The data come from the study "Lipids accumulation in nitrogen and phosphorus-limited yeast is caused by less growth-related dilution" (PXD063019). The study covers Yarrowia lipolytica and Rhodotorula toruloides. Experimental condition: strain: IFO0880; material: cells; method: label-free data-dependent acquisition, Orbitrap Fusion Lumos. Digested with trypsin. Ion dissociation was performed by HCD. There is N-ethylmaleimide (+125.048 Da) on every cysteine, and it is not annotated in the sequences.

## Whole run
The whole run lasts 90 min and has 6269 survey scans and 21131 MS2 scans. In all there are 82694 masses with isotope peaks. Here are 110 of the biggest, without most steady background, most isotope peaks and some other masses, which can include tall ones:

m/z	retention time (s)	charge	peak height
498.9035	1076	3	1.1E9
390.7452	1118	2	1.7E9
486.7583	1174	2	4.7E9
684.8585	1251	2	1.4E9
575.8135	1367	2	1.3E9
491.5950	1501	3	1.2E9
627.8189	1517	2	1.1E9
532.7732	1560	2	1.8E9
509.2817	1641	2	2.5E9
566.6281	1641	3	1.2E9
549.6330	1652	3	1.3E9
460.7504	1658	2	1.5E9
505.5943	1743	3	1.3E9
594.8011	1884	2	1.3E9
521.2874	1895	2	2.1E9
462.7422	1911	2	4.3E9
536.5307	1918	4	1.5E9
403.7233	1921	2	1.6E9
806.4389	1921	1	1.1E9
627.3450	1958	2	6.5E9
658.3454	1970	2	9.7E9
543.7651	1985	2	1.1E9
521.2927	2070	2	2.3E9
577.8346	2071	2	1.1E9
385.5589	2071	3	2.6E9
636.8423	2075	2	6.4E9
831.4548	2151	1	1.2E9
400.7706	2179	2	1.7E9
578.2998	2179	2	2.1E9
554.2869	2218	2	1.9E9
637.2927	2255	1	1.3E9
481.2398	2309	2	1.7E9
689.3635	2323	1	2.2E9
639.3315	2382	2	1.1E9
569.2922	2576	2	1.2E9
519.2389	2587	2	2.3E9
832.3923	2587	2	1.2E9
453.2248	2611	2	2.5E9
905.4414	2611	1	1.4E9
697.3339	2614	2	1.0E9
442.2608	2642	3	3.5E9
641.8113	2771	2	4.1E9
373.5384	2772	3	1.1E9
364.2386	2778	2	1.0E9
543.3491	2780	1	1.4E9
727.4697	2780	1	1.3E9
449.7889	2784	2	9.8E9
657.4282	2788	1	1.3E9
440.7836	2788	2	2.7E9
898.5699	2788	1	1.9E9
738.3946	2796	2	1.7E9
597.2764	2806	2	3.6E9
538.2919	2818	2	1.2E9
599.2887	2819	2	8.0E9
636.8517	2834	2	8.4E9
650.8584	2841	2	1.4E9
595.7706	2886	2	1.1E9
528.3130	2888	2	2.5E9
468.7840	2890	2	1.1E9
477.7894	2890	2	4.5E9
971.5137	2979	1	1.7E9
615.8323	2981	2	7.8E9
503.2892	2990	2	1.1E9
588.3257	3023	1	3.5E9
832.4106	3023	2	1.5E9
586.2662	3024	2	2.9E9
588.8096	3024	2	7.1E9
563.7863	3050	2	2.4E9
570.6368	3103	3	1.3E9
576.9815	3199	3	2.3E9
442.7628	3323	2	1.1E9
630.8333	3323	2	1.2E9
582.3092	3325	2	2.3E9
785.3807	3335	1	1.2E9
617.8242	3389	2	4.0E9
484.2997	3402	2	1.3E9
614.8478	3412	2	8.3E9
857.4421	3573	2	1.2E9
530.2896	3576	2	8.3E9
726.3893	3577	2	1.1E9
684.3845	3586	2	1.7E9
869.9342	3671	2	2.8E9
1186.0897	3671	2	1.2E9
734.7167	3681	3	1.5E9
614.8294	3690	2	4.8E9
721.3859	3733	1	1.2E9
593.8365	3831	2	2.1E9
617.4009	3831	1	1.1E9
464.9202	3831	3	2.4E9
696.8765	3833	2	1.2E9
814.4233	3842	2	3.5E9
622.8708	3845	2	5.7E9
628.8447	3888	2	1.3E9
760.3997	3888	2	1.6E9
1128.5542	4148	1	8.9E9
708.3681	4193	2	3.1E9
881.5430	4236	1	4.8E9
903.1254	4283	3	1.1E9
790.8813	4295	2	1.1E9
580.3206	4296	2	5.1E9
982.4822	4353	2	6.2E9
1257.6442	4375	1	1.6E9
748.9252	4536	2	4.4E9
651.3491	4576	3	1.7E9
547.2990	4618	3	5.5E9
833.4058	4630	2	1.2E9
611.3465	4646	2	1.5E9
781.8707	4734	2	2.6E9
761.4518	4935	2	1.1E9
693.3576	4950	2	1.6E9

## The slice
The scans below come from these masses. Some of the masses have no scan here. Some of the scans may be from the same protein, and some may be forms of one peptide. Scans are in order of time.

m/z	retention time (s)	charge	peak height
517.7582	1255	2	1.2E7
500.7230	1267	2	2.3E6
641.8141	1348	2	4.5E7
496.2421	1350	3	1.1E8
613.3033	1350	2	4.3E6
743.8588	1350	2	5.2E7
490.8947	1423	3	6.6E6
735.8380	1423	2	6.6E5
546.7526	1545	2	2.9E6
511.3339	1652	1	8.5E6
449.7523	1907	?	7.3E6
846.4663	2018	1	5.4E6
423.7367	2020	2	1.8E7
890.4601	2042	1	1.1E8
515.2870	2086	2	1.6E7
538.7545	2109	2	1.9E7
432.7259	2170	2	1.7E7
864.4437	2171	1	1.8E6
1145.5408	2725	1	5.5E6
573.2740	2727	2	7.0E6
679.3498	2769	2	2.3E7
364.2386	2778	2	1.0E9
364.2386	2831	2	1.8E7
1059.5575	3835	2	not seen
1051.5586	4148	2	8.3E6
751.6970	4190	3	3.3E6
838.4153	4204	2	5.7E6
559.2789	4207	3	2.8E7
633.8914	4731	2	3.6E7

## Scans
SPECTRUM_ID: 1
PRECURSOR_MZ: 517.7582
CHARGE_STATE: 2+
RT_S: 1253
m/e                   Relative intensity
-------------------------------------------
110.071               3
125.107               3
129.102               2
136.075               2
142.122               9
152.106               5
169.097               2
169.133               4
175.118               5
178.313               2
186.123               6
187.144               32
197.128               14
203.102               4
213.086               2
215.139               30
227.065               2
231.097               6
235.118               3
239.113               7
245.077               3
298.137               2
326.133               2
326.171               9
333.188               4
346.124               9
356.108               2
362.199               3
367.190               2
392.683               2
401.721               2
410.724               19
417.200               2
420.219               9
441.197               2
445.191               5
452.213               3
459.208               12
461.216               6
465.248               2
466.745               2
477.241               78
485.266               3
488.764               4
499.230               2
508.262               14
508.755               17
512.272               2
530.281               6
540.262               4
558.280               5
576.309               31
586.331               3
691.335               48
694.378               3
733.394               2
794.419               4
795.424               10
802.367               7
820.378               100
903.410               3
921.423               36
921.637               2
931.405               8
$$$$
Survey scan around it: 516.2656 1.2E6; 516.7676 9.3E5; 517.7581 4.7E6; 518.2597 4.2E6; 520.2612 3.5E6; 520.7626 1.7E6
Top candidate: LTEDVGSSAR
Assignment confidence: confident
Protein: RHTO0S05e00122g1_1 (RHTO0S_05e00122g, A0A061AXW1)
Annotated peaks: 175.12 (y1), 187.14 (a2), 197.13 (b2-H2O), 203.10 (internal TE-CO), 213.09 (internal TE-H2O), 215.14 (b2), 227.07 (internal ED-H2O), 231.10 (internal TE), 245.08 (internal ED), 326.17 (b3-H2O), 333.19 (y3), 346.12 (internal TED), 420.22 (y4), 441.20 (b4-H2O), 445.19 (internal TEDV), 452.21 (y9-H2O(2+)), 459.21 (b4), 461.22 (y9(2+)), 477.24 (y5), 508.76 (prec-H2O(2+)), 530.28 (a5), 540.26 (b5-H2O), 558.28 (b5), 576.31 (y6), 691.34 (y7), 802.37 (y8-H2O), 820.38 (y8), 903.41 (y9-H2O), 921.42 (y9)

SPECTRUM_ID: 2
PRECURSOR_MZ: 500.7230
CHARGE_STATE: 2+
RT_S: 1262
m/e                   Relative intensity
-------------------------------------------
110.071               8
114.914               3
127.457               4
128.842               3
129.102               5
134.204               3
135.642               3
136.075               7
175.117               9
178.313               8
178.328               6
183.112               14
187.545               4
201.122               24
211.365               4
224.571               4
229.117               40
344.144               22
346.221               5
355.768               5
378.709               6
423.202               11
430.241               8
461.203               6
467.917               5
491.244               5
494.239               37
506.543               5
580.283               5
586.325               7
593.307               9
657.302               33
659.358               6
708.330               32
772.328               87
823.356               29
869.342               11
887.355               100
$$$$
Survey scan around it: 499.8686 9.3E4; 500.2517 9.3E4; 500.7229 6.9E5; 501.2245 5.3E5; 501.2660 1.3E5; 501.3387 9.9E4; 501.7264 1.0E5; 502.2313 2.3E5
Top candidate: IDDYAM(+15.99)TR
Assignment confidence: confident
Protein: T-complex protein 1 subunit delta (FGENESH: predicted gene_7.144, A0A0K3CG38)
Annotated peaks: 136.08 (Y immonium), 175.12 (y1), 201.12 (a2), 229.12 (b2), 344.14 (b3), 423.20 (y3), 430.24 (y4-CH4SO), 494.24 (y4), 593.31 (y5-CH4SO), 657.30 (y5), 708.33 (y6-CH4SO), 772.33 (y6), 823.36 (y7-CH4SO), 869.34 (y7-H2O), 887.36 (y7)

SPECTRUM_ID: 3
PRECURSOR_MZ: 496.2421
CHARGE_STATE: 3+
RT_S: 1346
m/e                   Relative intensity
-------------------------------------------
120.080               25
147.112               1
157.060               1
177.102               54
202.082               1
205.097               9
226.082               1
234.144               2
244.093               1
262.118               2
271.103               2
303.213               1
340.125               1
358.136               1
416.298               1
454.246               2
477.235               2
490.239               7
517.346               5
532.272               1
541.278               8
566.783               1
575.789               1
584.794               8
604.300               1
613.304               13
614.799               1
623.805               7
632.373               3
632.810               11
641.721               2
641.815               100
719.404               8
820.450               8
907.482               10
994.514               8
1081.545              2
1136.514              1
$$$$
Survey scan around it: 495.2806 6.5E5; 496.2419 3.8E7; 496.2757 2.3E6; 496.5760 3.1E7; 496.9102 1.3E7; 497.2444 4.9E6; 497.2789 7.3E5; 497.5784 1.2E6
Top candidate: GFGGSSSSTSDTLRK
Assignment confidence: confident
Protein: BY PROTMAP: gi|472585001|gb|EMS22576.1| Heterokaryon incompatibility Het-C family protein [Rhodosporidium toruloides NP11] gi|647400862|emb|CDR46688.1| RHTO0S13e00210g1_1 [Rhodosporidium toruloides] (FGENESH: predicted gene_3.270, A0A0K3CAQ1)
Annotated peaks: 120.08 (F immonium), 147.11 (y1), 177.10 (a2), 202.08 (internal GGS), 205.10 (b2), 262.12 (b3), 303.21 (y2), 416.30 (y3), 454.25 (y8(2+)), 477.24 (y14(3+)), 490.24 (prec-H2O(3+)), 517.35 (y4), 532.27 (y10-H2O(2+)), 541.28 (y10(2+)), 575.79 (y11-H2O(2+)), 584.79 (y11(2+)), 604.30 (y12-H2O(2+)), 613.30 (y12(2+)), 632.37 (y5), 632.81 (y13-H2O(2+)), 641.82 (y13(2+)), 719.40 (y6), 820.45 (y7), 907.48 (y8), 994.51 (y9), 1081.55 (y10)

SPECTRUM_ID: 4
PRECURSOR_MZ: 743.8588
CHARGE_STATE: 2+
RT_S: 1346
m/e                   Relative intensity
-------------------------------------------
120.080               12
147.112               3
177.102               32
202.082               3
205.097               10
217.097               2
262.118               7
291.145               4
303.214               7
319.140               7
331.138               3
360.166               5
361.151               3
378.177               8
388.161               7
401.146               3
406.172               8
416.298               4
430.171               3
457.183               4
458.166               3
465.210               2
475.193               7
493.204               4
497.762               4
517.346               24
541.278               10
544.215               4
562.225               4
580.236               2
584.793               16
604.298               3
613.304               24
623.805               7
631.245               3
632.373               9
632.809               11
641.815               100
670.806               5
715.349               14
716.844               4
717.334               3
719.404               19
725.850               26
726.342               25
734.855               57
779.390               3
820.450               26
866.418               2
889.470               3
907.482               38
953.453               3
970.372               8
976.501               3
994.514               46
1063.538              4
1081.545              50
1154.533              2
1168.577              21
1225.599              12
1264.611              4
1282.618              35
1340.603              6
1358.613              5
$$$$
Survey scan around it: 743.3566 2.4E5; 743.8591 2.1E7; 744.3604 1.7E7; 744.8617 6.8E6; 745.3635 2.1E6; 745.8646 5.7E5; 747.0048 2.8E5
Same neutral mass as scan 3, in a different charge state and at about the same time. Shared peaks include that scan's y7, y8, y9, y10, y10(2+), y11(2+), y12(2+) and y13(2+).
Top candidate: GFGGSSSSTSDTLRK
Assignment confidence: confident
Protein: BY PROTMAP: gi|472585001|gb|EMS22576.1| Heterokaryon incompatibility Het-C family protein [Rhodosporidium toruloides NP11] gi|647400862|emb|CDR46688.1| RHTO0S13e00210g1_1 [Rhodosporidium toruloides] (FGENESH: predicted gene_3.270, A0A0K3CAQ1)
Annotated peaks: 120.08 (F immonium), 147.11 (y1), 177.10 (a2), 202.08 (internal GGS), 205.10 (b2), 262.12 (b3), 291.15 (a4), 303.21 (y2), 319.14 (b4), 378.18 (a5), 388.16 (b5-H2O), 406.17 (b5), 416.30 (y3), 465.21 (a6), 475.19 (b6-H2O), 493.20 (b6), 497.76 (y9(2+)), 517.35 (y4), 541.28 (y10(2+)), 562.23 (b7-H2O), 580.24 (b7), 584.79 (y11(2+)), 604.30 (y12-H2O(2+)), 613.30 (y12(2+)), 632.37 (y5), 632.81 (y13-H2O(2+)), 641.82 (y13(2+)), 670.81 (b14(2+)), 715.35 (y14(2+)), 719.40 (y6), 734.86 (prec-H2O(2+)), 820.45 (y7), 889.47 (y8-H2O), 907.48 (y8), 970.37 (b11), 976.50 (y9-H2O), 994.51 (y9), 1063.54 (y10-H2O), 1081.55 (y10), 1168.58 (y11), 1225.60 (y12), 1264.61 (y13-H2O), 1282.62 (y13), 1340.60 (b14)

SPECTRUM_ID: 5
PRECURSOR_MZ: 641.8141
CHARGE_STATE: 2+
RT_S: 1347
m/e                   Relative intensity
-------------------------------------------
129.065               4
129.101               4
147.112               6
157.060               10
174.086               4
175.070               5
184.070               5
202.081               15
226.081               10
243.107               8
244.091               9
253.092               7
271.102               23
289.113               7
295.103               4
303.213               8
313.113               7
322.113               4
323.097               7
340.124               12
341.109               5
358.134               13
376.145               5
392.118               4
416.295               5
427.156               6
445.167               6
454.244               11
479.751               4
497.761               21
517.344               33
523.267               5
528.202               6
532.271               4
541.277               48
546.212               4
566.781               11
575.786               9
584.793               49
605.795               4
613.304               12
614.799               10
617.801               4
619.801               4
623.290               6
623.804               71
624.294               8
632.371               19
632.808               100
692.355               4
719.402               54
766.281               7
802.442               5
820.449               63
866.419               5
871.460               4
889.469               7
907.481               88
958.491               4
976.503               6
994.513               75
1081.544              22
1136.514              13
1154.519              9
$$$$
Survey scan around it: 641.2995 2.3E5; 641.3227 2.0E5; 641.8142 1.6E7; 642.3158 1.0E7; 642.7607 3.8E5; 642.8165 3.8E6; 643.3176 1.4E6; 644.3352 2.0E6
Relative to scan 4, the neutral mass is about 204.09 Da lighter. The peaks in common include scan 4's y7, y8, y9, y9(2+), y10, y10(2+), y11(2+) and y12(2+). Moved by the same mass: scan 4's b5 to 202.08 (b3 here), b6 to 289.11 (b4 here), b7 to 376.15 (b5 here), b11 to 766.28 (b9 here), b14 to 1136.51 (b12 here).
Top candidate: GGSSSSTSDTLRK
Assignment confidence: confident
Protein: BY PROTMAP: gi|472585001|gb|EMS22576.1| Heterokaryon incompatibility Het-C family protein [Rhodosporidium toruloides NP11] gi|647400862|emb|CDR46688.1| RHTO0S13e00210g1_1 [Rhodosporidium toruloides] (FGENESH: predicted gene_3.270, A0A0K3CAQ1)
Annotated peaks: 129.10 (y1-H2O), 147.11 (y1), 157.06 (internal SS-H2O), 174.09 (a3), 175.07 (internal SS), 184.07 (b3-H2O), 202.08 (b3), 271.10 (b4-H2O), 289.11 (b4), 303.21 (y2), 358.13 (b5-H2O), 376.15 (b5), 416.30 (y3), 445.17 (b6-H2O), 454.24 (y8(2+)), 497.76 (y9(2+)), 517.34 (y4), 532.27 (y10-H2O(2+)), 541.28 (y10(2+)), 546.21 (b7-H2O), 575.79 (y11-H2O(2+)), 584.79 (y11(2+)), 613.30 (y12(2+)), 632.37 (y5), 632.81 (prec-H2O(2+)), 719.40 (y6), 766.28 (b9), 802.44 (y7-H2O), 820.45 (y7), 889.47 (y8-H2O), 907.48 (y8), 976.50 (y9-H2O), 994.51 (y9), 1081.54 (y10), 1136.51 (b12)

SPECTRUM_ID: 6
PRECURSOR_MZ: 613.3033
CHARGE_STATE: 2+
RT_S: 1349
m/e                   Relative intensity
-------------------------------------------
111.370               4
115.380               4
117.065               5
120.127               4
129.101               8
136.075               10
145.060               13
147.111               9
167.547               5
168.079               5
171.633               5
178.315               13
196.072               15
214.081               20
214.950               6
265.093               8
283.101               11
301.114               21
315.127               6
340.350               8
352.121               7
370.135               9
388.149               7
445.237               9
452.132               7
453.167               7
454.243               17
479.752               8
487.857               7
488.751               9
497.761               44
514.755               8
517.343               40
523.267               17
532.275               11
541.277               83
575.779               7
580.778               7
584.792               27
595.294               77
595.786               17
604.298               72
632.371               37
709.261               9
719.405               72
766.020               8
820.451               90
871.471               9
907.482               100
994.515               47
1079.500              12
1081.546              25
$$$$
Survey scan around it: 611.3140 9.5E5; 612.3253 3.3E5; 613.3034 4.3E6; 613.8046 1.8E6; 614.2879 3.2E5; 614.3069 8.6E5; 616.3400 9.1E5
Compared with scan 5, the neutral mass is about 57.02 Da lighter. Recurring here: that scan's y7, y8, y8(2+), y9, y9(2+), y10, y10(2+) and y11(2+). Shifted by that mass: that scan's b3 to 145.06 (b2 here), b9 to 709.26 (b8 here), b12 to 1079.50 (b11 here).
Top candidate: GSSSSTSDTLRK
Assignment confidence: confident
Protein: BY PROTMAP: gi|472585001|gb|EMS22576.1| Heterokaryon incompatibility Het-C family protein [Rhodosporidium toruloides NP11] gi|647400862|emb|CDR46688.1| RHTO0S13e00210g1_1 [Rhodosporidium toruloides] (FGENESH: predicted gene_3.270, A0A0K3CAQ1)
Annotated peaks: 117.07 (a2), 129.10 (y1-H2O), 145.06 (b2), 147.11 (y1), 214.08 (b3-H2O), 301.11 (b4-H2O), 388.15 (b5-H2O), 445.24 (y8-H2O(2+)), 454.24 (y8(2+)), 488.75 (y9-H2O(2+)), 497.76 (y9(2+)), 517.34 (y4), 532.28 (y10-H2O(2+)), 541.28 (y10(2+)), 584.79 (y11(2+)), 604.30 (prec-H2O(2+)), 632.37 (y5), 709.26 (b8), 719.41 (y6), 820.45 (y7), 907.48 (y8), 994.52 (y9), 1079.50 (b11), 1081.55 (y10)

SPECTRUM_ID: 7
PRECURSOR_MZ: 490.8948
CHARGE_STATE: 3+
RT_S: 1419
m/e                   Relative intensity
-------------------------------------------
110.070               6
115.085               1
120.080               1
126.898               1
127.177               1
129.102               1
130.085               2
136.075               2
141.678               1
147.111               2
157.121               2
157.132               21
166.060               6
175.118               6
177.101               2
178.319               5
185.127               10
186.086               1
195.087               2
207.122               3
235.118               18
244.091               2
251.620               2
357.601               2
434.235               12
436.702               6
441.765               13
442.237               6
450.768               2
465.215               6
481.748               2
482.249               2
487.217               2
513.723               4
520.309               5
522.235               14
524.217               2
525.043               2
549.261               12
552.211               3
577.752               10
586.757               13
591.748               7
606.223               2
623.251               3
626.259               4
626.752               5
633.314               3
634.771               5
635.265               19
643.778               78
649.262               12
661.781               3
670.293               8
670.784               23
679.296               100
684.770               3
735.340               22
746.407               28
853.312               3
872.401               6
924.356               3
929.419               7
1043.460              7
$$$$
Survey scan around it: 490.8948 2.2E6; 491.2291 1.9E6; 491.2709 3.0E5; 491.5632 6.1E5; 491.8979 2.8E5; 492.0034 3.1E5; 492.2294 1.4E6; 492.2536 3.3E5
Top candidate: IANENGHWDTSAR
Assignment confidence: confident
Protein: BY PROTMAP: gi|472585001|gb|EMS22576.1| Heterokaryon incompatibility Het-C family protein [Rhodosporidium toruloides NP11] gi|647400862|emb|CDR46688.1| RHTO0S13e00210g1_1 [Rhodosporidium toruloides] (FGENESH: predicted gene_3.270, A0A0K3CAQ1)
Annotated peaks: 110.07 (H immonium), 157.13 (a2), 175.12 (y1), 185.13 (b2), 186.09 (internal AN), 195.09 (internal GH), 244.09 (internal NE), 434.24 (y4), 436.70 (y7(2+)), 465.22 (y8(2+)), 513.72 (y9-NH3(2+)), 522.24 (y9(2+)), 549.26 (y5), 577.75 (y10-H2O(2+)), 586.76 (y10(2+)), 634.77 (y11-H2O(2+)), 635.27 (y11-NH3(2+)), 643.78 (y11(2+)), 670.29 (y12-H2O(2+)), 670.78 (y12-NH3(2+)), 679.30 (y12(2+)), 735.34 (y6), 872.40 (y7), 929.42 (y8), 1043.46 (y9)

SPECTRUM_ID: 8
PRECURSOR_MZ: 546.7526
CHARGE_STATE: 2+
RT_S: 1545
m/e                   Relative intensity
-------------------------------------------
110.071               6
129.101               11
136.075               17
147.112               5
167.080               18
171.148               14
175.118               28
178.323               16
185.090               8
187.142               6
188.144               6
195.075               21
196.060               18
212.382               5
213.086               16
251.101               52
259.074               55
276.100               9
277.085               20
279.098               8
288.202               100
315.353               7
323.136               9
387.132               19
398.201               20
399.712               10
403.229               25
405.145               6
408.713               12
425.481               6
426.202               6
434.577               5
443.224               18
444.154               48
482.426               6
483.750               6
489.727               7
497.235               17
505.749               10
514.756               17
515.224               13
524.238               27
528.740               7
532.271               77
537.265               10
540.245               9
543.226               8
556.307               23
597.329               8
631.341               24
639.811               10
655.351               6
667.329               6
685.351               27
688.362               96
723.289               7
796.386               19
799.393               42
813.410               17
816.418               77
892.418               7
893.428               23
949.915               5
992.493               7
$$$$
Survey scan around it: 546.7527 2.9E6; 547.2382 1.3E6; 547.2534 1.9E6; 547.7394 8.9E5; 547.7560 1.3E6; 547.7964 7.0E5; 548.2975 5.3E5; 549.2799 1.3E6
Top candidate: EM(+15.99)QGVEDIR
Assignment confidence: confident
Protein: BY PROTMAP: gi|472585001|gb|EMS22576.1| Heterokaryon incompatibility Het-C family protein [Rhodosporidium toruloides NP11] gi|647400862|emb|CDR46688.1| RHTO0S13e00210g1_1 [Rhodosporidium toruloides] (FGENESH: predicted gene_3.270, A0A0K3CAQ1)
Annotated peaks: 175.12 (y1), 213.09 (b2-CH4SO), 259.07 (b2-H2O), 276.10 (internal M(+15.99)Q), 277.09 (b2), 288.20 (y2), 387.13 (b3-H2O), 399.71 (y7-H2O(2+)), 403.23 (y3), 405.15 (b3), 408.71 (y7(2+)), 444.15 (b4-H2O), 497.24 (b5-CH4SO), 514.76 (prec-CH4SO(2+)), 532.27 (y4), 543.23 (b5-H2O), 631.34 (y5), 688.36 (y6), 799.39 (y7-NH3), 816.42 (y7)

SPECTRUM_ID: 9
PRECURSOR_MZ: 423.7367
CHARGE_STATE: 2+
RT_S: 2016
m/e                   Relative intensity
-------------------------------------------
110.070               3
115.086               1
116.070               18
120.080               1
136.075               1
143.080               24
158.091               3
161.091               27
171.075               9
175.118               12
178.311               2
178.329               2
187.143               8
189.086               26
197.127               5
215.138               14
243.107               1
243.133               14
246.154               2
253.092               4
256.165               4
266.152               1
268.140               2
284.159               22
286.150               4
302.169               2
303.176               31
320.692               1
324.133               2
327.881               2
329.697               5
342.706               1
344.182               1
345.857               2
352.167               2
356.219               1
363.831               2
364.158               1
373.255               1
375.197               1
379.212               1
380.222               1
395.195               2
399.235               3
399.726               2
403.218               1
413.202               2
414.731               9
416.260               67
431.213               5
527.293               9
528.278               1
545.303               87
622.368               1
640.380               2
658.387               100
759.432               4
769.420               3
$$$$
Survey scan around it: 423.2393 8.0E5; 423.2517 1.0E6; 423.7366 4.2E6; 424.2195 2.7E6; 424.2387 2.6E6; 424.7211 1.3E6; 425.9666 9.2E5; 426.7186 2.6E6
Top candidate: STLELGAR
Assignment confidence: confident
Protein: RHTO0S05e00122g1_1 (RHTO0S_05e00122g, A0A061AXW1)
Annotated peaks: 158.09 (y1-NH3), 161.09 (a2), 171.08 (b2-H2O), 175.12 (y1), 187.14 (internal TL-CO), 189.09 (b2), 197.13 (internal TL-H2O), 215.14 (internal TL), 243.13 (internal LE), 246.15 (y2), 284.16 (b3-H2O), 286.15 (y3-NH3), 302.17 (b3), 303.18 (y3), 320.69 (y6-H2O(2+)), 329.70 (y6(2+)), 344.18 (internal TLE), 356.22 (internal LEL), 380.22 (y7(2+)), 399.24 (y4-NH3), 403.22 (a4), 413.20 (b4-H2O), 414.73 (prec-H2O(2+)), 416.26 (y4), 431.21 (b4), 527.29 (y5-H2O), 528.28 (y5-NH3), 545.30 (y5), 640.38 (y6-H2O), 658.39 (y6), 759.43 (y7)

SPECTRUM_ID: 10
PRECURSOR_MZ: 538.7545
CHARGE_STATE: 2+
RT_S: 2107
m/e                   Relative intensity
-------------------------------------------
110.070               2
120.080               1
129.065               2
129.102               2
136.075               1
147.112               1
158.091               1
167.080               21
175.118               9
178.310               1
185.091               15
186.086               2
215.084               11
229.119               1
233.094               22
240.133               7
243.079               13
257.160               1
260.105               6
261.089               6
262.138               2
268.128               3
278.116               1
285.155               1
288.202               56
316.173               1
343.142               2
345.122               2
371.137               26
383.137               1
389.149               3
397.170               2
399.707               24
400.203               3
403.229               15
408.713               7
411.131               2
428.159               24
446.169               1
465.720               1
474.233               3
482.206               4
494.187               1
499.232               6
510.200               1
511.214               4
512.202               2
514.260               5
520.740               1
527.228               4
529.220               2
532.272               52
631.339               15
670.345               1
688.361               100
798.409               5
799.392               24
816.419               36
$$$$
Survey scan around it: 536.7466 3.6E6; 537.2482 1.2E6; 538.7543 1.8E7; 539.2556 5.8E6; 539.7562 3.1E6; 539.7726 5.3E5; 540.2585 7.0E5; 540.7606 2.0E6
Relative to scan 8, this peptide measures about 16.00 Da lighter. Shared peaks include scan 8's y1, y2, y3, y4, y5, y6, y7 and y7(2+). Shifted by that mass: scan 8's b2 to 261.09, b3 to 389.15.
Top candidate: EMQGVEDIR
Assignment confidence: confident
Protein: BY PROTMAP: gi|472585001|gb|EMS22576.1| Heterokaryon incompatibility Het-C family protein [Rhodosporidium toruloides NP11] gi|647400862|emb|CDR46688.1| RHTO0S13e00210g1_1 [Rhodosporidium toruloides] (FGENESH: predicted gene_3.270, A0A0K3CAQ1)
Annotated peaks: 158.09 (y1-NH3), 175.12 (y1), 186.09 (internal QG), 229.12 (internal VE), 233.09 (a2), 243.08 (b2-H2O), 260.11 (internal MQ), 261.09 (b2), 285.16 (internal QGV), 288.20 (y2), 316.17 (y5(2+)), 371.14 (b3-H2O), 389.15 (b3), 399.71 (y7-H2O(2+)), 400.20 (y7-NH3(2+)), 403.23 (y3), 408.71 (y7(2+)), 428.16 (b4-H2O), 446.17 (b4), 465.72 (y8-NH3(2+)), 474.23 (y8(2+)), 514.26 (y4-H2O), 527.23 (b5-H2O), 532.27 (y4), 631.34 (y5), 670.35 (y6-H2O), 688.36 (y6), 798.41 (y7-H2O), 799.39 (y7-NH3), 816.42 (y7)

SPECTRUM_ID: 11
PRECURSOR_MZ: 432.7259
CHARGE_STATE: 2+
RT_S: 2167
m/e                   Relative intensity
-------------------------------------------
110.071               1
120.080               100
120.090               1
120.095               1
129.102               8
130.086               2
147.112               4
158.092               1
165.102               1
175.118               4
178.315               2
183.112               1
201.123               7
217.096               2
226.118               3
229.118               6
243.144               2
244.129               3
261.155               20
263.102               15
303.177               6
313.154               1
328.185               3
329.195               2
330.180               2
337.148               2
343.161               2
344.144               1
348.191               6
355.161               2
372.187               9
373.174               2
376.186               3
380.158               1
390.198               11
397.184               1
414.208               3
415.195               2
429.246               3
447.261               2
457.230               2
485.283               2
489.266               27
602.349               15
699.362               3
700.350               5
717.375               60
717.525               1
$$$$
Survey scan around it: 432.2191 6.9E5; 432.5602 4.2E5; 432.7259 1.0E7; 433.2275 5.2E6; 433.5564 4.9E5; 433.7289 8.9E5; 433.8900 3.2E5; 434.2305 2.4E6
Top candidate: FDLVENK
Assignment confidence: confident
Protein: 40S ribosomal protein S4 (AAT19DRAFT_8696, A0A2T0AHZ5)
Annotated peaks: 120.08 (F immonium), 129.10 (y1-H2O), 130.09 (y1-NH3), 147.11 (y1), 201.12 (internal DL-CO), 229.12 (internal DL), 243.14 (y2-H2O), 244.13 (y2-NH3), 261.16 (y2), 263.10 (b2), 328.19 (internal DLV), 343.16 (internal VEN), 348.19 (a3), 372.19 (y3-H2O), 373.17 (y3-NH3), 376.19 (b3), 390.20 (y3), 457.23 (internal DLVE), 489.27 (y4), 602.35 (y5), 699.36 (y6-H2O), 700.35 (y6-NH3), 717.38 (y6)

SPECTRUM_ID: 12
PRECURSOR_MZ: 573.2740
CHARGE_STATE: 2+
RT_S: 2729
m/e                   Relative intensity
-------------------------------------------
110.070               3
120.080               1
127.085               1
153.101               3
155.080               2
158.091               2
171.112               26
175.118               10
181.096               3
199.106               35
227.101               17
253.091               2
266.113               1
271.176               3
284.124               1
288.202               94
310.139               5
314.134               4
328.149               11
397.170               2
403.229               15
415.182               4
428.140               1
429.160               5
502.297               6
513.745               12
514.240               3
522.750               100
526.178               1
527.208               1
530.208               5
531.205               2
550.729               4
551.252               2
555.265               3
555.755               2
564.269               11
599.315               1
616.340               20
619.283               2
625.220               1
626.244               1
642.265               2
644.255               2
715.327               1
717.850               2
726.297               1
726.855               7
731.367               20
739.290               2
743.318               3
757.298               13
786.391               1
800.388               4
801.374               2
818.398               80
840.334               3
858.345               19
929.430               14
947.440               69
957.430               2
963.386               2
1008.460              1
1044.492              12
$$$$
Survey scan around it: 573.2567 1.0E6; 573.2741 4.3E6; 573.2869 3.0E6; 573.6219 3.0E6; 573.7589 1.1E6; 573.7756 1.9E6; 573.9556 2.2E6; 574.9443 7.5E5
Top candidate: TPESDNVDLR
Assignment confidence: confident
Protein: T-complex protein 1 subunit delta (FGENESH: predicted gene_7.144, A0A0K3CG38)
Annotated peaks: 158.09 (y1-NH3), 171.11 (a2), 175.12 (y1), 181.10 (b2-H2O), 199.11 (b2), 227.10 (internal PE), 271.18 (y2-NH3), 288.20 (y2), 310.14 (b3-H2O), 314.13 (internal PES), 328.15 (b3), 397.17 (b4-H2O), 403.23 (y3), 415.18 (b4), 429.16 (internal PESD), 502.30 (y4), 513.75 (y9-H2O(2+)), 514.24 (y9-NH3(2+)), 522.75 (y9(2+)), 530.21 (b5), 564.27 (prec-H2O(2+)), 599.32 (y5-NH3), 616.34 (y5), 626.24 (b6-H2O), 644.26 (b6), 715.33 (a7), 726.30 (b7-NH3), 731.37 (y6), 743.32 (b7), 800.39 (y7-H2O), 801.37 (y7-NH3), 818.40 (y7), 840.33 (b8-H2O), 858.35 (b8), 929.43 (y8-H2O), 947.44 (y8), 1044.49 (y9)

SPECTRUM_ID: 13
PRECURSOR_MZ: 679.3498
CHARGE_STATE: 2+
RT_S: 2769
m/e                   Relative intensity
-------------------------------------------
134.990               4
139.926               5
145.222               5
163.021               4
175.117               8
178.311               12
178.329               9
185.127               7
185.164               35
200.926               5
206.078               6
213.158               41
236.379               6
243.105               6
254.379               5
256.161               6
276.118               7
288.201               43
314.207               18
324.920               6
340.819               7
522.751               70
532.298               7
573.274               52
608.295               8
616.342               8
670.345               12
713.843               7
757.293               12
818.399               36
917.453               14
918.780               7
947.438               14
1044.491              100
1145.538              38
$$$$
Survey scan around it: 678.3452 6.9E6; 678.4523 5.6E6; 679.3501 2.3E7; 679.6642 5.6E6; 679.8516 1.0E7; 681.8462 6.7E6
Against scan 12, this peptide measures about 212.15 Da heavier. Shared peaks include that scan's y1, y2, y5, y7, y8, y9 and y9(2+).
Top candidate: LVTPESDNVDLR
Assignment confidence: confident
Protein: T-complex protein 1 subunit delta (FGENESH: predicted gene_7.144, A0A0K3CG38)
Annotated peaks: 175.12 (y1), 185.16 (a2), 213.16 (b2), 288.20 (y2), 314.21 (b3), 522.75 (y9(2+)), 573.27 (y10(2+)), 616.34 (y5), 670.35 (prec-H2O(2+)), 818.40 (y7), 947.44 (y8), 1044.49 (y9), 1145.54 (y10)

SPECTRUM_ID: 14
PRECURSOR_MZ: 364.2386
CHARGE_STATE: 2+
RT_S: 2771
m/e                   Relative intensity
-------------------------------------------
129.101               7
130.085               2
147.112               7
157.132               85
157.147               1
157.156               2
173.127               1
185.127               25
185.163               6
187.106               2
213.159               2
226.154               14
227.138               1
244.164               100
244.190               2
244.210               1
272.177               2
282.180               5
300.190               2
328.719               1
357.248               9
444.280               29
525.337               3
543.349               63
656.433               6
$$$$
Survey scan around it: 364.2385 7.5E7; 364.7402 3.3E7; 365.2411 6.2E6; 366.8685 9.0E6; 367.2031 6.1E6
Top candidate: ALVSLPK
Assignment confidence: confident
Protein: 40S ribosomal protein S4 (AAT19DRAFT_8696, A0A2T0AHZ5)
Annotated peaks: 129.10 (y1-H2O), 130.09 (y1-NH3), 147.11 (y1), 157.13 (a2), 185.13 (b2), 185.16 (internal LV-CO), 187.11 (internal VS), 213.16 (internal LV), 226.15 (y2-H2O), 227.14 (y2-NH3), 244.16 (y2), 272.18 (y5(2+)), 282.18 (internal LVS-H2O), 300.19 (internal LVS), 328.72 (y6(2+)), 357.25 (y3), 444.28 (y4), 525.34 (y5-H2O), 543.35 (y5), 656.43 (y6)

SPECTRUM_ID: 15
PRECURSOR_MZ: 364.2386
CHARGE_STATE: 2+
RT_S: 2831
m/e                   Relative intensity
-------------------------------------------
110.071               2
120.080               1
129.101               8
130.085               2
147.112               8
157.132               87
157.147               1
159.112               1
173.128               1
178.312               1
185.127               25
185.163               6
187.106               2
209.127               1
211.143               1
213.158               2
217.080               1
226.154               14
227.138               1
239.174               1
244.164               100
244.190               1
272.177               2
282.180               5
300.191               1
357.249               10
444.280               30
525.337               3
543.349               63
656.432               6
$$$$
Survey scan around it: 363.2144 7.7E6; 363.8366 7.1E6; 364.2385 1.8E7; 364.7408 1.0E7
The same precursor as scan 14. Shared peaks include scan 14's b2, y1, y2, y3, y4, y5, y5(2+) and y6.
Top candidate: ALVSLPK
Assignment confidence: confident
Protein: 40S ribosomal protein S4 (AAT19DRAFT_8696, A0A2T0AHZ5)
Annotated peaks: 129.10 (y1-H2O), 130.09 (y1-NH3), 147.11 (y1), 157.13 (a2), 159.11 (internal VS-CO), 185.13 (b2), 185.16 (internal LV-CO), 187.11 (internal VS), 211.14 (internal LP), 213.16 (internal LV), 226.15 (y2-H2O), 227.14 (y2-NH3), 244.16 (y2), 272.18 (y5(2+)), 282.18 (internal LVS-H2O), 300.19 (internal LVS), 357.25 (y3), 444.28 (y4), 525.34 (y5-H2O), 543.35 (y5), 656.43 (y6)

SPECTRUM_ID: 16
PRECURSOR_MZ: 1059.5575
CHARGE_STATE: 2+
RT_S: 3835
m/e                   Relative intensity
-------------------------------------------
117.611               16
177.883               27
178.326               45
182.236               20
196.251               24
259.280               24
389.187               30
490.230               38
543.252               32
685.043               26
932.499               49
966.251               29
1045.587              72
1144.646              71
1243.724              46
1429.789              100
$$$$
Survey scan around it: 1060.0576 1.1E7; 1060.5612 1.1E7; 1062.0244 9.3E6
Top candidate: M(+15.99)IQTAQGEVVITNDGATILK
Assignment confidence: fairly confident
Protein: T-complex protein 1 subunit delta (FGENESH: predicted gene_7.144, A0A0K3CG38)
Annotated peaks: 389.19 (b3), 490.23 (b4), 543.25 (b5-H2O), 932.50 (y9), 1045.59 (y10), 1144.65 (y11), 1243.72 (y12), 1429.79 (y14)

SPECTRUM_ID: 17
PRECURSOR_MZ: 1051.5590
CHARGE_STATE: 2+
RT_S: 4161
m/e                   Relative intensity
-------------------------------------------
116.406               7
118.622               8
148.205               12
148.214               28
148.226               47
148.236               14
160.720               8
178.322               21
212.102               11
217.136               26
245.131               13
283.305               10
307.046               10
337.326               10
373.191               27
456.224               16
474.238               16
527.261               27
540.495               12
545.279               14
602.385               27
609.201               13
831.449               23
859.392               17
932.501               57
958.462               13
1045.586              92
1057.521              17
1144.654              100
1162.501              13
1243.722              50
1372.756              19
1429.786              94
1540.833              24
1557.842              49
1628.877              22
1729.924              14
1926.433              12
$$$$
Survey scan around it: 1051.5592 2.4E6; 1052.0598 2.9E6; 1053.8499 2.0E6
Compared with scan 16, this peptide measures about 16.00 Da lighter. The peaks in common include scan 16's y9, y10, y11, y12 and y14. Moved by the same mass: scan 16's b3 to 373.19, b4 to 474.24.
Top candidate: MIQTAQGEVVITNDGATILK
Assignment confidence: confident
Protein: T-complex protein 1 subunit delta (FGENESH: predicted gene_7.144, A0A0K3CG38)
Annotated peaks: 217.14 (a2), 245.13 (b2), 373.19 (b3), 456.22 (b4-H2O), 474.24 (b4), 527.26 (b5-H2O), 602.39 (y6), 831.45 (y8), 859.39 (b8), 932.50 (y9), 958.46 (b9), 1045.59 (y10), 1057.52 (b10), 1144.65 (y11), 1243.72 (y12), 1372.76 (y13), 1429.79 (y14), 1557.84 (y15), 1628.88 (y16), 1729.92 (y17)

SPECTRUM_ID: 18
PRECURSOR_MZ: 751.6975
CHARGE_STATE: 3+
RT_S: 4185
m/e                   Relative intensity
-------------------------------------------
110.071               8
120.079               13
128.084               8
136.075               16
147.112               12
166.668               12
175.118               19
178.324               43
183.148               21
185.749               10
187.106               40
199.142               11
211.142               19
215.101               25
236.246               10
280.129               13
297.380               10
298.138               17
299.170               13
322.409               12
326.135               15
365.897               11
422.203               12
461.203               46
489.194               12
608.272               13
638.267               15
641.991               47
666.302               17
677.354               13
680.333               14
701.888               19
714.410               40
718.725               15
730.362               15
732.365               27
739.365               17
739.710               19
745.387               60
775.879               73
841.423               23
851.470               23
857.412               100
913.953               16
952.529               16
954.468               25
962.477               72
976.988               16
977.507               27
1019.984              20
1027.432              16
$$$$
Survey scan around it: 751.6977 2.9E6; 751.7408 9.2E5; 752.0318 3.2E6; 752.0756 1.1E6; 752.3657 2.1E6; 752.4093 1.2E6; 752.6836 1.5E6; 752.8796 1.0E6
Top candidate: DVDPLYSAYNYTHPTLVER
Assignment confidence: confident
Protein: Ste24 endopeptidase (FGENESH: predicted gene_9.482, A0A0K3CLG8)
Annotated peaks: 110.07 (H immonium), 136.08 (Y immonium), 175.12 (y1), 183.15 (internal PL-CO), 187.11 (a2), 211.14 (internal PL), 215.10 (b2), 641.99 (y16(3+)), 680.33 (y17(3+)), 714.41 (y6), 732.37 (y12(2+)), 775.88 (y13(2+)), 851.47 (y7), 857.41 (y14(2+)), 913.95 (y15(2+)), 962.48 (y16(2+)), 1019.98 (y17(2+))

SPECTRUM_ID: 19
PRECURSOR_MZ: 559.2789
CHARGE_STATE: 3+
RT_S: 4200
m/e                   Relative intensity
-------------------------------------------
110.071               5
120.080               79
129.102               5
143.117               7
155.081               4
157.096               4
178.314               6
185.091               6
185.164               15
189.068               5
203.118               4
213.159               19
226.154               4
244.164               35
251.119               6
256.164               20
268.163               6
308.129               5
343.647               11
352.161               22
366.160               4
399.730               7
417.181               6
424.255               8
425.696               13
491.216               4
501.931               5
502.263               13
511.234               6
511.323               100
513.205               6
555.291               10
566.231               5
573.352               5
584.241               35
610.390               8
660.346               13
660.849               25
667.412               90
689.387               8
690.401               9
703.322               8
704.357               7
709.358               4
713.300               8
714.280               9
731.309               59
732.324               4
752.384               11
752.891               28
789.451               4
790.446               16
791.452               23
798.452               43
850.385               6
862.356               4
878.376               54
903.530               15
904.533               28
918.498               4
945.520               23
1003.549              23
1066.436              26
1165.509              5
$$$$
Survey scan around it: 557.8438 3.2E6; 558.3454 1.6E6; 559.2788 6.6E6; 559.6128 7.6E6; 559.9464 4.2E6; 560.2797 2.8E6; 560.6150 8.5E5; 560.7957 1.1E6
Top candidate: SSHSNAFFMGVPGLPK
Assignment confidence: confident
Protein: Ste24 endopeptidase (FGENESH: predicted gene_9.482, A0A0K3CLG8)
Annotated peaks: 110.07 (H immonium), 120.08 (F immonium), 129.10 (y1-H2O), 155.08 (internal PG), 157.10 (internal GV), 189.07 (internal MG), 226.15 (y2-H2O), 244.16 (y2), 256.16 (y5(2+)), 268.16 (internal PGL), 366.16 (b7(2+)), 399.73 (y8(2+)), 511.32 (y5), 513.21 (b5), 566.23 (b6-H2O), 584.24 (b6), 610.39 (y6), 667.41 (y7), 713.30 (b7-H2O), 714.28 (b7-NH3), 731.31 (b7), 798.45 (y8), 850.39 (a8), 878.38 (b8), 945.52 (y9), 1066.44 (b10), 1165.51 (b11)

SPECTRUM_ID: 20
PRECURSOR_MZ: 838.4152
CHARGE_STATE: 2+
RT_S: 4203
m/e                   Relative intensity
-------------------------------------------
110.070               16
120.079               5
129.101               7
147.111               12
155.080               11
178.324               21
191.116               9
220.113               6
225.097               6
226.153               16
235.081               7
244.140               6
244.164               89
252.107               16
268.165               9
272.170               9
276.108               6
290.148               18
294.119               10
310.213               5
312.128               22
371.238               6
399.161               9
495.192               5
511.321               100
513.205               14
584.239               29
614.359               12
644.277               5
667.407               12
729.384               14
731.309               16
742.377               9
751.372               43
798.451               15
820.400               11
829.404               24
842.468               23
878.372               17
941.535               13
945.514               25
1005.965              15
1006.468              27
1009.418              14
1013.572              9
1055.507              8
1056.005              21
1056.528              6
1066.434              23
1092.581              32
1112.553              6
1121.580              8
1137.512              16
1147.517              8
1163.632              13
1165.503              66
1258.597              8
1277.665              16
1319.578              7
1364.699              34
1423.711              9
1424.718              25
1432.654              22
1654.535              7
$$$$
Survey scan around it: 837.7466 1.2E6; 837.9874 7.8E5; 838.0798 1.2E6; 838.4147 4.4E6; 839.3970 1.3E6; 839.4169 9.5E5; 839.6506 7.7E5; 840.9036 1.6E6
Same neutral mass as scan 19, in a different charge state and at about the same time. Recurring here: scan 19's b8, b10, b11, y2, y5, y7, y8 and y9.
Top candidate: SSHSNAFFMGVPGLPK
Assignment confidence: confident
Protein: Ste24 endopeptidase (FGENESH: predicted gene_9.482, A0A0K3CLG8)
Annotated peaks: 110.07 (H immonium), 120.08 (F immonium), 129.10 (y1-H2O), 147.11 (y1), 155.08 (internal PG), 225.10 (internal SH), 226.15 (y2-H2O), 244.16 (y2), 268.17 (internal PGL), 294.12 (b3-H2O), 312.13 (b3), 399.16 (b4), 495.19 (b5-H2O), 511.32 (y5), 513.21 (b5), 584.24 (b6), 667.41 (y7), 731.31 (b7), 742.38 (y14-H2O(2+)), 751.37 (y14(2+)), 798.45 (y8), 829.40 (prec-H2O(2+)), 878.37 (b8), 945.51 (y9), 1009.42 (b9), 1066.43 (b10), 1092.58 (y10), 1137.51 (a11), 1163.63 (y11), 1165.50 (b11), 1277.67 (y12), 1319.58 (b13), 1364.70 (y13), 1432.65 (b14)

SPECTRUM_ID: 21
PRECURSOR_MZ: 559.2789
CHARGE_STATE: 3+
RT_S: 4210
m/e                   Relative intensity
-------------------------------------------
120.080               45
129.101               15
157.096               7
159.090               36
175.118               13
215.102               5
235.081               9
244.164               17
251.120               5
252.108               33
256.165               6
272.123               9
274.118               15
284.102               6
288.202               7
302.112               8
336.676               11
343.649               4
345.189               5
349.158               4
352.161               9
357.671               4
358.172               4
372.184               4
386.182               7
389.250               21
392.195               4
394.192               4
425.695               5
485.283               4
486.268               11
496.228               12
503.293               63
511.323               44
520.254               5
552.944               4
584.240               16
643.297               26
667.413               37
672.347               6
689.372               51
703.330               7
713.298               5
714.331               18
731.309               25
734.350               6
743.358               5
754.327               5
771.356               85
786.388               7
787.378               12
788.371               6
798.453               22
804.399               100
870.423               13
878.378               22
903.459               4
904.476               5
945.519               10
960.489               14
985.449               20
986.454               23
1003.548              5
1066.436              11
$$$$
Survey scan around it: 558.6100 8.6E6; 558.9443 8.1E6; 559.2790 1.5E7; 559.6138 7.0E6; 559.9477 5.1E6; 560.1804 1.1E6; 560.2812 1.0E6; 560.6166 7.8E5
The same precursor as scan 19 and at about the same time. The peaks in common include scan 19's b8, b10, y2, y5, y5(2+), y7, y8 and y9.
Top candidate: SSHSNAFFMGVPGLPK
Assignment confidence: fairly confident
Protein: Ste24 endopeptidase (FGENESH: predicted gene_9.482, A0A0K3CLG8)
Annotated peaks: 120.08 (F immonium), 129.10 (y1-H2O), 244.16 (y2), 256.17 (y5(2+)), 511.32 (y5), 584.24 (b6), 667.41 (y7), 713.30 (b7-H2O), 731.31 (b7), 786.39 (y15-NH3(2+)), 798.45 (y8), 878.38 (b8), 945.52 (y9), 1066.44 (b10)

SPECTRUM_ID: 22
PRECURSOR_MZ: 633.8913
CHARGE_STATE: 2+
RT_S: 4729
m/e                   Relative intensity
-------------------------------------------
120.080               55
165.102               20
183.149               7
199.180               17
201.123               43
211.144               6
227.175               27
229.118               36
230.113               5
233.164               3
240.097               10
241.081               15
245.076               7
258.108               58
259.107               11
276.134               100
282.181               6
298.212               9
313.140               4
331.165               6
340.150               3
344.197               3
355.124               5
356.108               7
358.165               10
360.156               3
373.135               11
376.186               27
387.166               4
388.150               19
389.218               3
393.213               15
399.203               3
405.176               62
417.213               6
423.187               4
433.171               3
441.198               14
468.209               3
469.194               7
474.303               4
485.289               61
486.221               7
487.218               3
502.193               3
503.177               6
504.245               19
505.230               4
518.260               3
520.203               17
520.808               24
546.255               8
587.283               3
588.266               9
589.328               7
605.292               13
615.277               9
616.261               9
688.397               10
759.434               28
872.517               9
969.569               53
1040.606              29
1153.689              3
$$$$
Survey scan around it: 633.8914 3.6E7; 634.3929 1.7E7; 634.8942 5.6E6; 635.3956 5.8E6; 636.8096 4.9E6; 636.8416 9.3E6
Top candidate: ILAPIAVDSVLR
Assignment confidence: confident
Protein: T-complex protein 1 subunit delta (FGENESH: predicted gene_7.144, A0A0K3CG38)
Annotated peaks: 199.18 (a2), 227.18 (b2), 282.18 (internal LAP), 298.21 (b3), 474.30 (y4), 485.29 (y9(2+)), 520.81 (y10(2+)), 589.33 (y5), 688.40 (y6), 759.43 (y7), 872.52 (y8), 969.57 (y9), 1040.61 (y10), 1153.69 (y11)

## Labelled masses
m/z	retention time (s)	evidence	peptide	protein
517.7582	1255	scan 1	LTEDVGSSAR	RHTO0S05e00122g1_1 (A0A061AXW1)
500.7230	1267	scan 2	IDDYAM(+15.99)TR	T-complex protein 1 subunit delta (A0A0K3CG38)
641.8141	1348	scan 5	GGSSSSTSDTLRK	BY PROTMAP: gi|472585001|gb|EMS22576.1| Heterokaryon incompatibility Het-C family protein [Rhodosporidium toruloides NP11] gi|647400862|emb|CDR46688.1| RHTO0S13e00210g1_1 [Rhodosporidium toruloides] (A0A0K3CAQ1)
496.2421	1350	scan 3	GFGGSSSSTSDTLRK	BY PROTMAP: gi|472585001|gb|EMS22576.1| Heterokaryon incompatibility Het-C family protein [Rhodosporidium toruloides NP11] gi|647400862|emb|CDR46688.1| RHTO0S13e00210g1_1 [Rhodosporidium toruloides] (A0A0K3CAQ1)
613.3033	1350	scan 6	GSSSSTSDTLRK	BY PROTMAP: gi|472585001|gb|EMS22576.1| Heterokaryon incompatibility Het-C family protein [Rhodosporidium toruloides NP11] gi|647400862|emb|CDR46688.1| RHTO0S13e00210g1_1 [Rhodosporidium toruloides] (A0A0K3CAQ1)
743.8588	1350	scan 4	GFGGSSSSTSDTLRK	BY PROTMAP: gi|472585001|gb|EMS22576.1| Heterokaryon incompatibility Het-C family protein [Rhodosporidium toruloides NP11] gi|647400862|emb|CDR46688.1| RHTO0S13e00210g1_1 [Rhodosporidium toruloides] (A0A0K3CAQ1)
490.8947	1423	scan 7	IANENGHWDTSAR	BY PROTMAP: gi|472585001|gb|EMS22576.1| Heterokaryon incompatibility Het-C family protein [Rhodosporidium toruloides NP11] gi|647400862|emb|CDR46688.1| RHTO0S13e00210g1_1 [Rhodosporidium toruloides] (A0A0K3CAQ1)
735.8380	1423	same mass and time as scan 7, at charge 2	IANENGHWDTSAR	BY PROTMAP: gi|472585001|gb|EMS22576.1| Heterokaryon incompatibility Het-C family protein [Rhodosporidium toruloides NP11] gi|647400862|emb|CDR46688.1| RHTO0S13e00210g1_1 [Rhodosporidium toruloides] (A0A0K3CAQ1)
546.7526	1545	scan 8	EM(+15.99)QGVEDIR	BY PROTMAP: gi|472585001|gb|EMS22576.1| Heterokaryon incompatibility Het-C family protein [Rhodosporidium toruloides NP11] gi|647400862|emb|CDR46688.1| RHTO0S13e00210g1_1 [Rhodosporidium toruloides] (A0A0K3CAQ1)
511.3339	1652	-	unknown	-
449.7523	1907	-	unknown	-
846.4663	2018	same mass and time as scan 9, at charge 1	STLELGAR	RHTO0S05e00122g1_1 (A0A061AXW1)
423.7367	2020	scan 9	STLELGAR	RHTO0S05e00122g1_1 (A0A061AXW1)
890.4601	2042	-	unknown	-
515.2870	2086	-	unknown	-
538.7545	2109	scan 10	EMQGVEDIR	BY PROTMAP: gi|472585001|gb|EMS22576.1| Heterokaryon incompatibility Het-C family protein [Rhodosporidium toruloides NP11] gi|647400862|emb|CDR46688.1| RHTO0S13e00210g1_1 [Rhodosporidium toruloides] (A0A0K3CAQ1)
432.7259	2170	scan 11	FDLVENK	40S ribosomal protein S4 (A0A2T0AHZ5)
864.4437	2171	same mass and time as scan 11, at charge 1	FDLVENK	40S ribosomal protein S4 (A0A2T0AHZ5)
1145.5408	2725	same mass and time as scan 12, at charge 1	TPESDNVDLR	T-complex protein 1 subunit delta (A0A0K3CG38)
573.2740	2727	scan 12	TPESDNVDLR	T-complex protein 1 subunit delta (A0A0K3CG38)
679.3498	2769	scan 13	LVTPESDNVDLR	T-complex protein 1 subunit delta (A0A0K3CG38)
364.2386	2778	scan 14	ALVSLPK	40S ribosomal protein S4 (A0A2T0AHZ5)
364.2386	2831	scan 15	ALVSLPK	40S ribosomal protein S4 (A0A2T0AHZ5)
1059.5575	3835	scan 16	M(+15.99)IQTAQGEVVITNDGATILK	T-complex protein 1 subunit delta (A0A0K3CG38)
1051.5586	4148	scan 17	MIQTAQGEVVITNDGATILK	T-complex protein 1 subunit delta (A0A0K3CG38)
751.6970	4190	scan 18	DVDPLYSAYNYTHPTLVER	Ste24 endopeptidase (A0A0K3CLG8)
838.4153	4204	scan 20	SSHSNAFFMGVPGLPK	Ste24 endopeptidase (A0A0K3CLG8)
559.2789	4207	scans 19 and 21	SSHSNAFFMGVPGLPK	Ste24 endopeptidase (A0A0K3CLG8)
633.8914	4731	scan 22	ILAPIAVDSVLR	T-complex protein 1 subunit delta (A0A0K3CG38)

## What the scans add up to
- Scans 1 and 9: 2 peptides of RHTO0S05e00122g1_1 (RHTO0S_05e00122g, A0A061AXW1). These scans cover residues 125-134 and 155-162 of its 479 residues.
- Scans 2, 12, 13, 16, 17 and 22: 5 peptides of T-complex protein 1 subunit delta (FGENESH: predicted gene_7.144, A0A0K3CG38). These scans cover residues 59-78, 181-204 and 532-539 of its 539 residues.
- Scans 3, 4, 5, 6, 7, 8 and 10: 5 peptides of BY PROTMAP: gi|472585001|gb|EMS22576.1| Heterokaryon incompatibility Het-C family protein [Rhodosporidium toruloides NP11] gi|647400862|emb|CDR46688.1| RHTO0S13e00210g1_1 [Rhodosporidium toruloides] (FGENESH: predicted gene_3.270, A0A0K3CAQ1). These scans cover residues 182-194, 321-335 and 351-359 of its 796 residues.
- Scans 11, 14 and 15: 2 peptides of 40S ribosomal protein S4 (AAT19DRAFT_8696, A0A2T0AHZ5). These scans cover residues 162-168 and 234-240 of its 264 residues.
- Scans 18, 19, 20 and 21: 2 peptides of Ste24 endopeptidase (FGENESH: predicted gene_9.482, A0A0K3CLG8). These scans cover residues 304-319 and 476-494 of its 510 residues.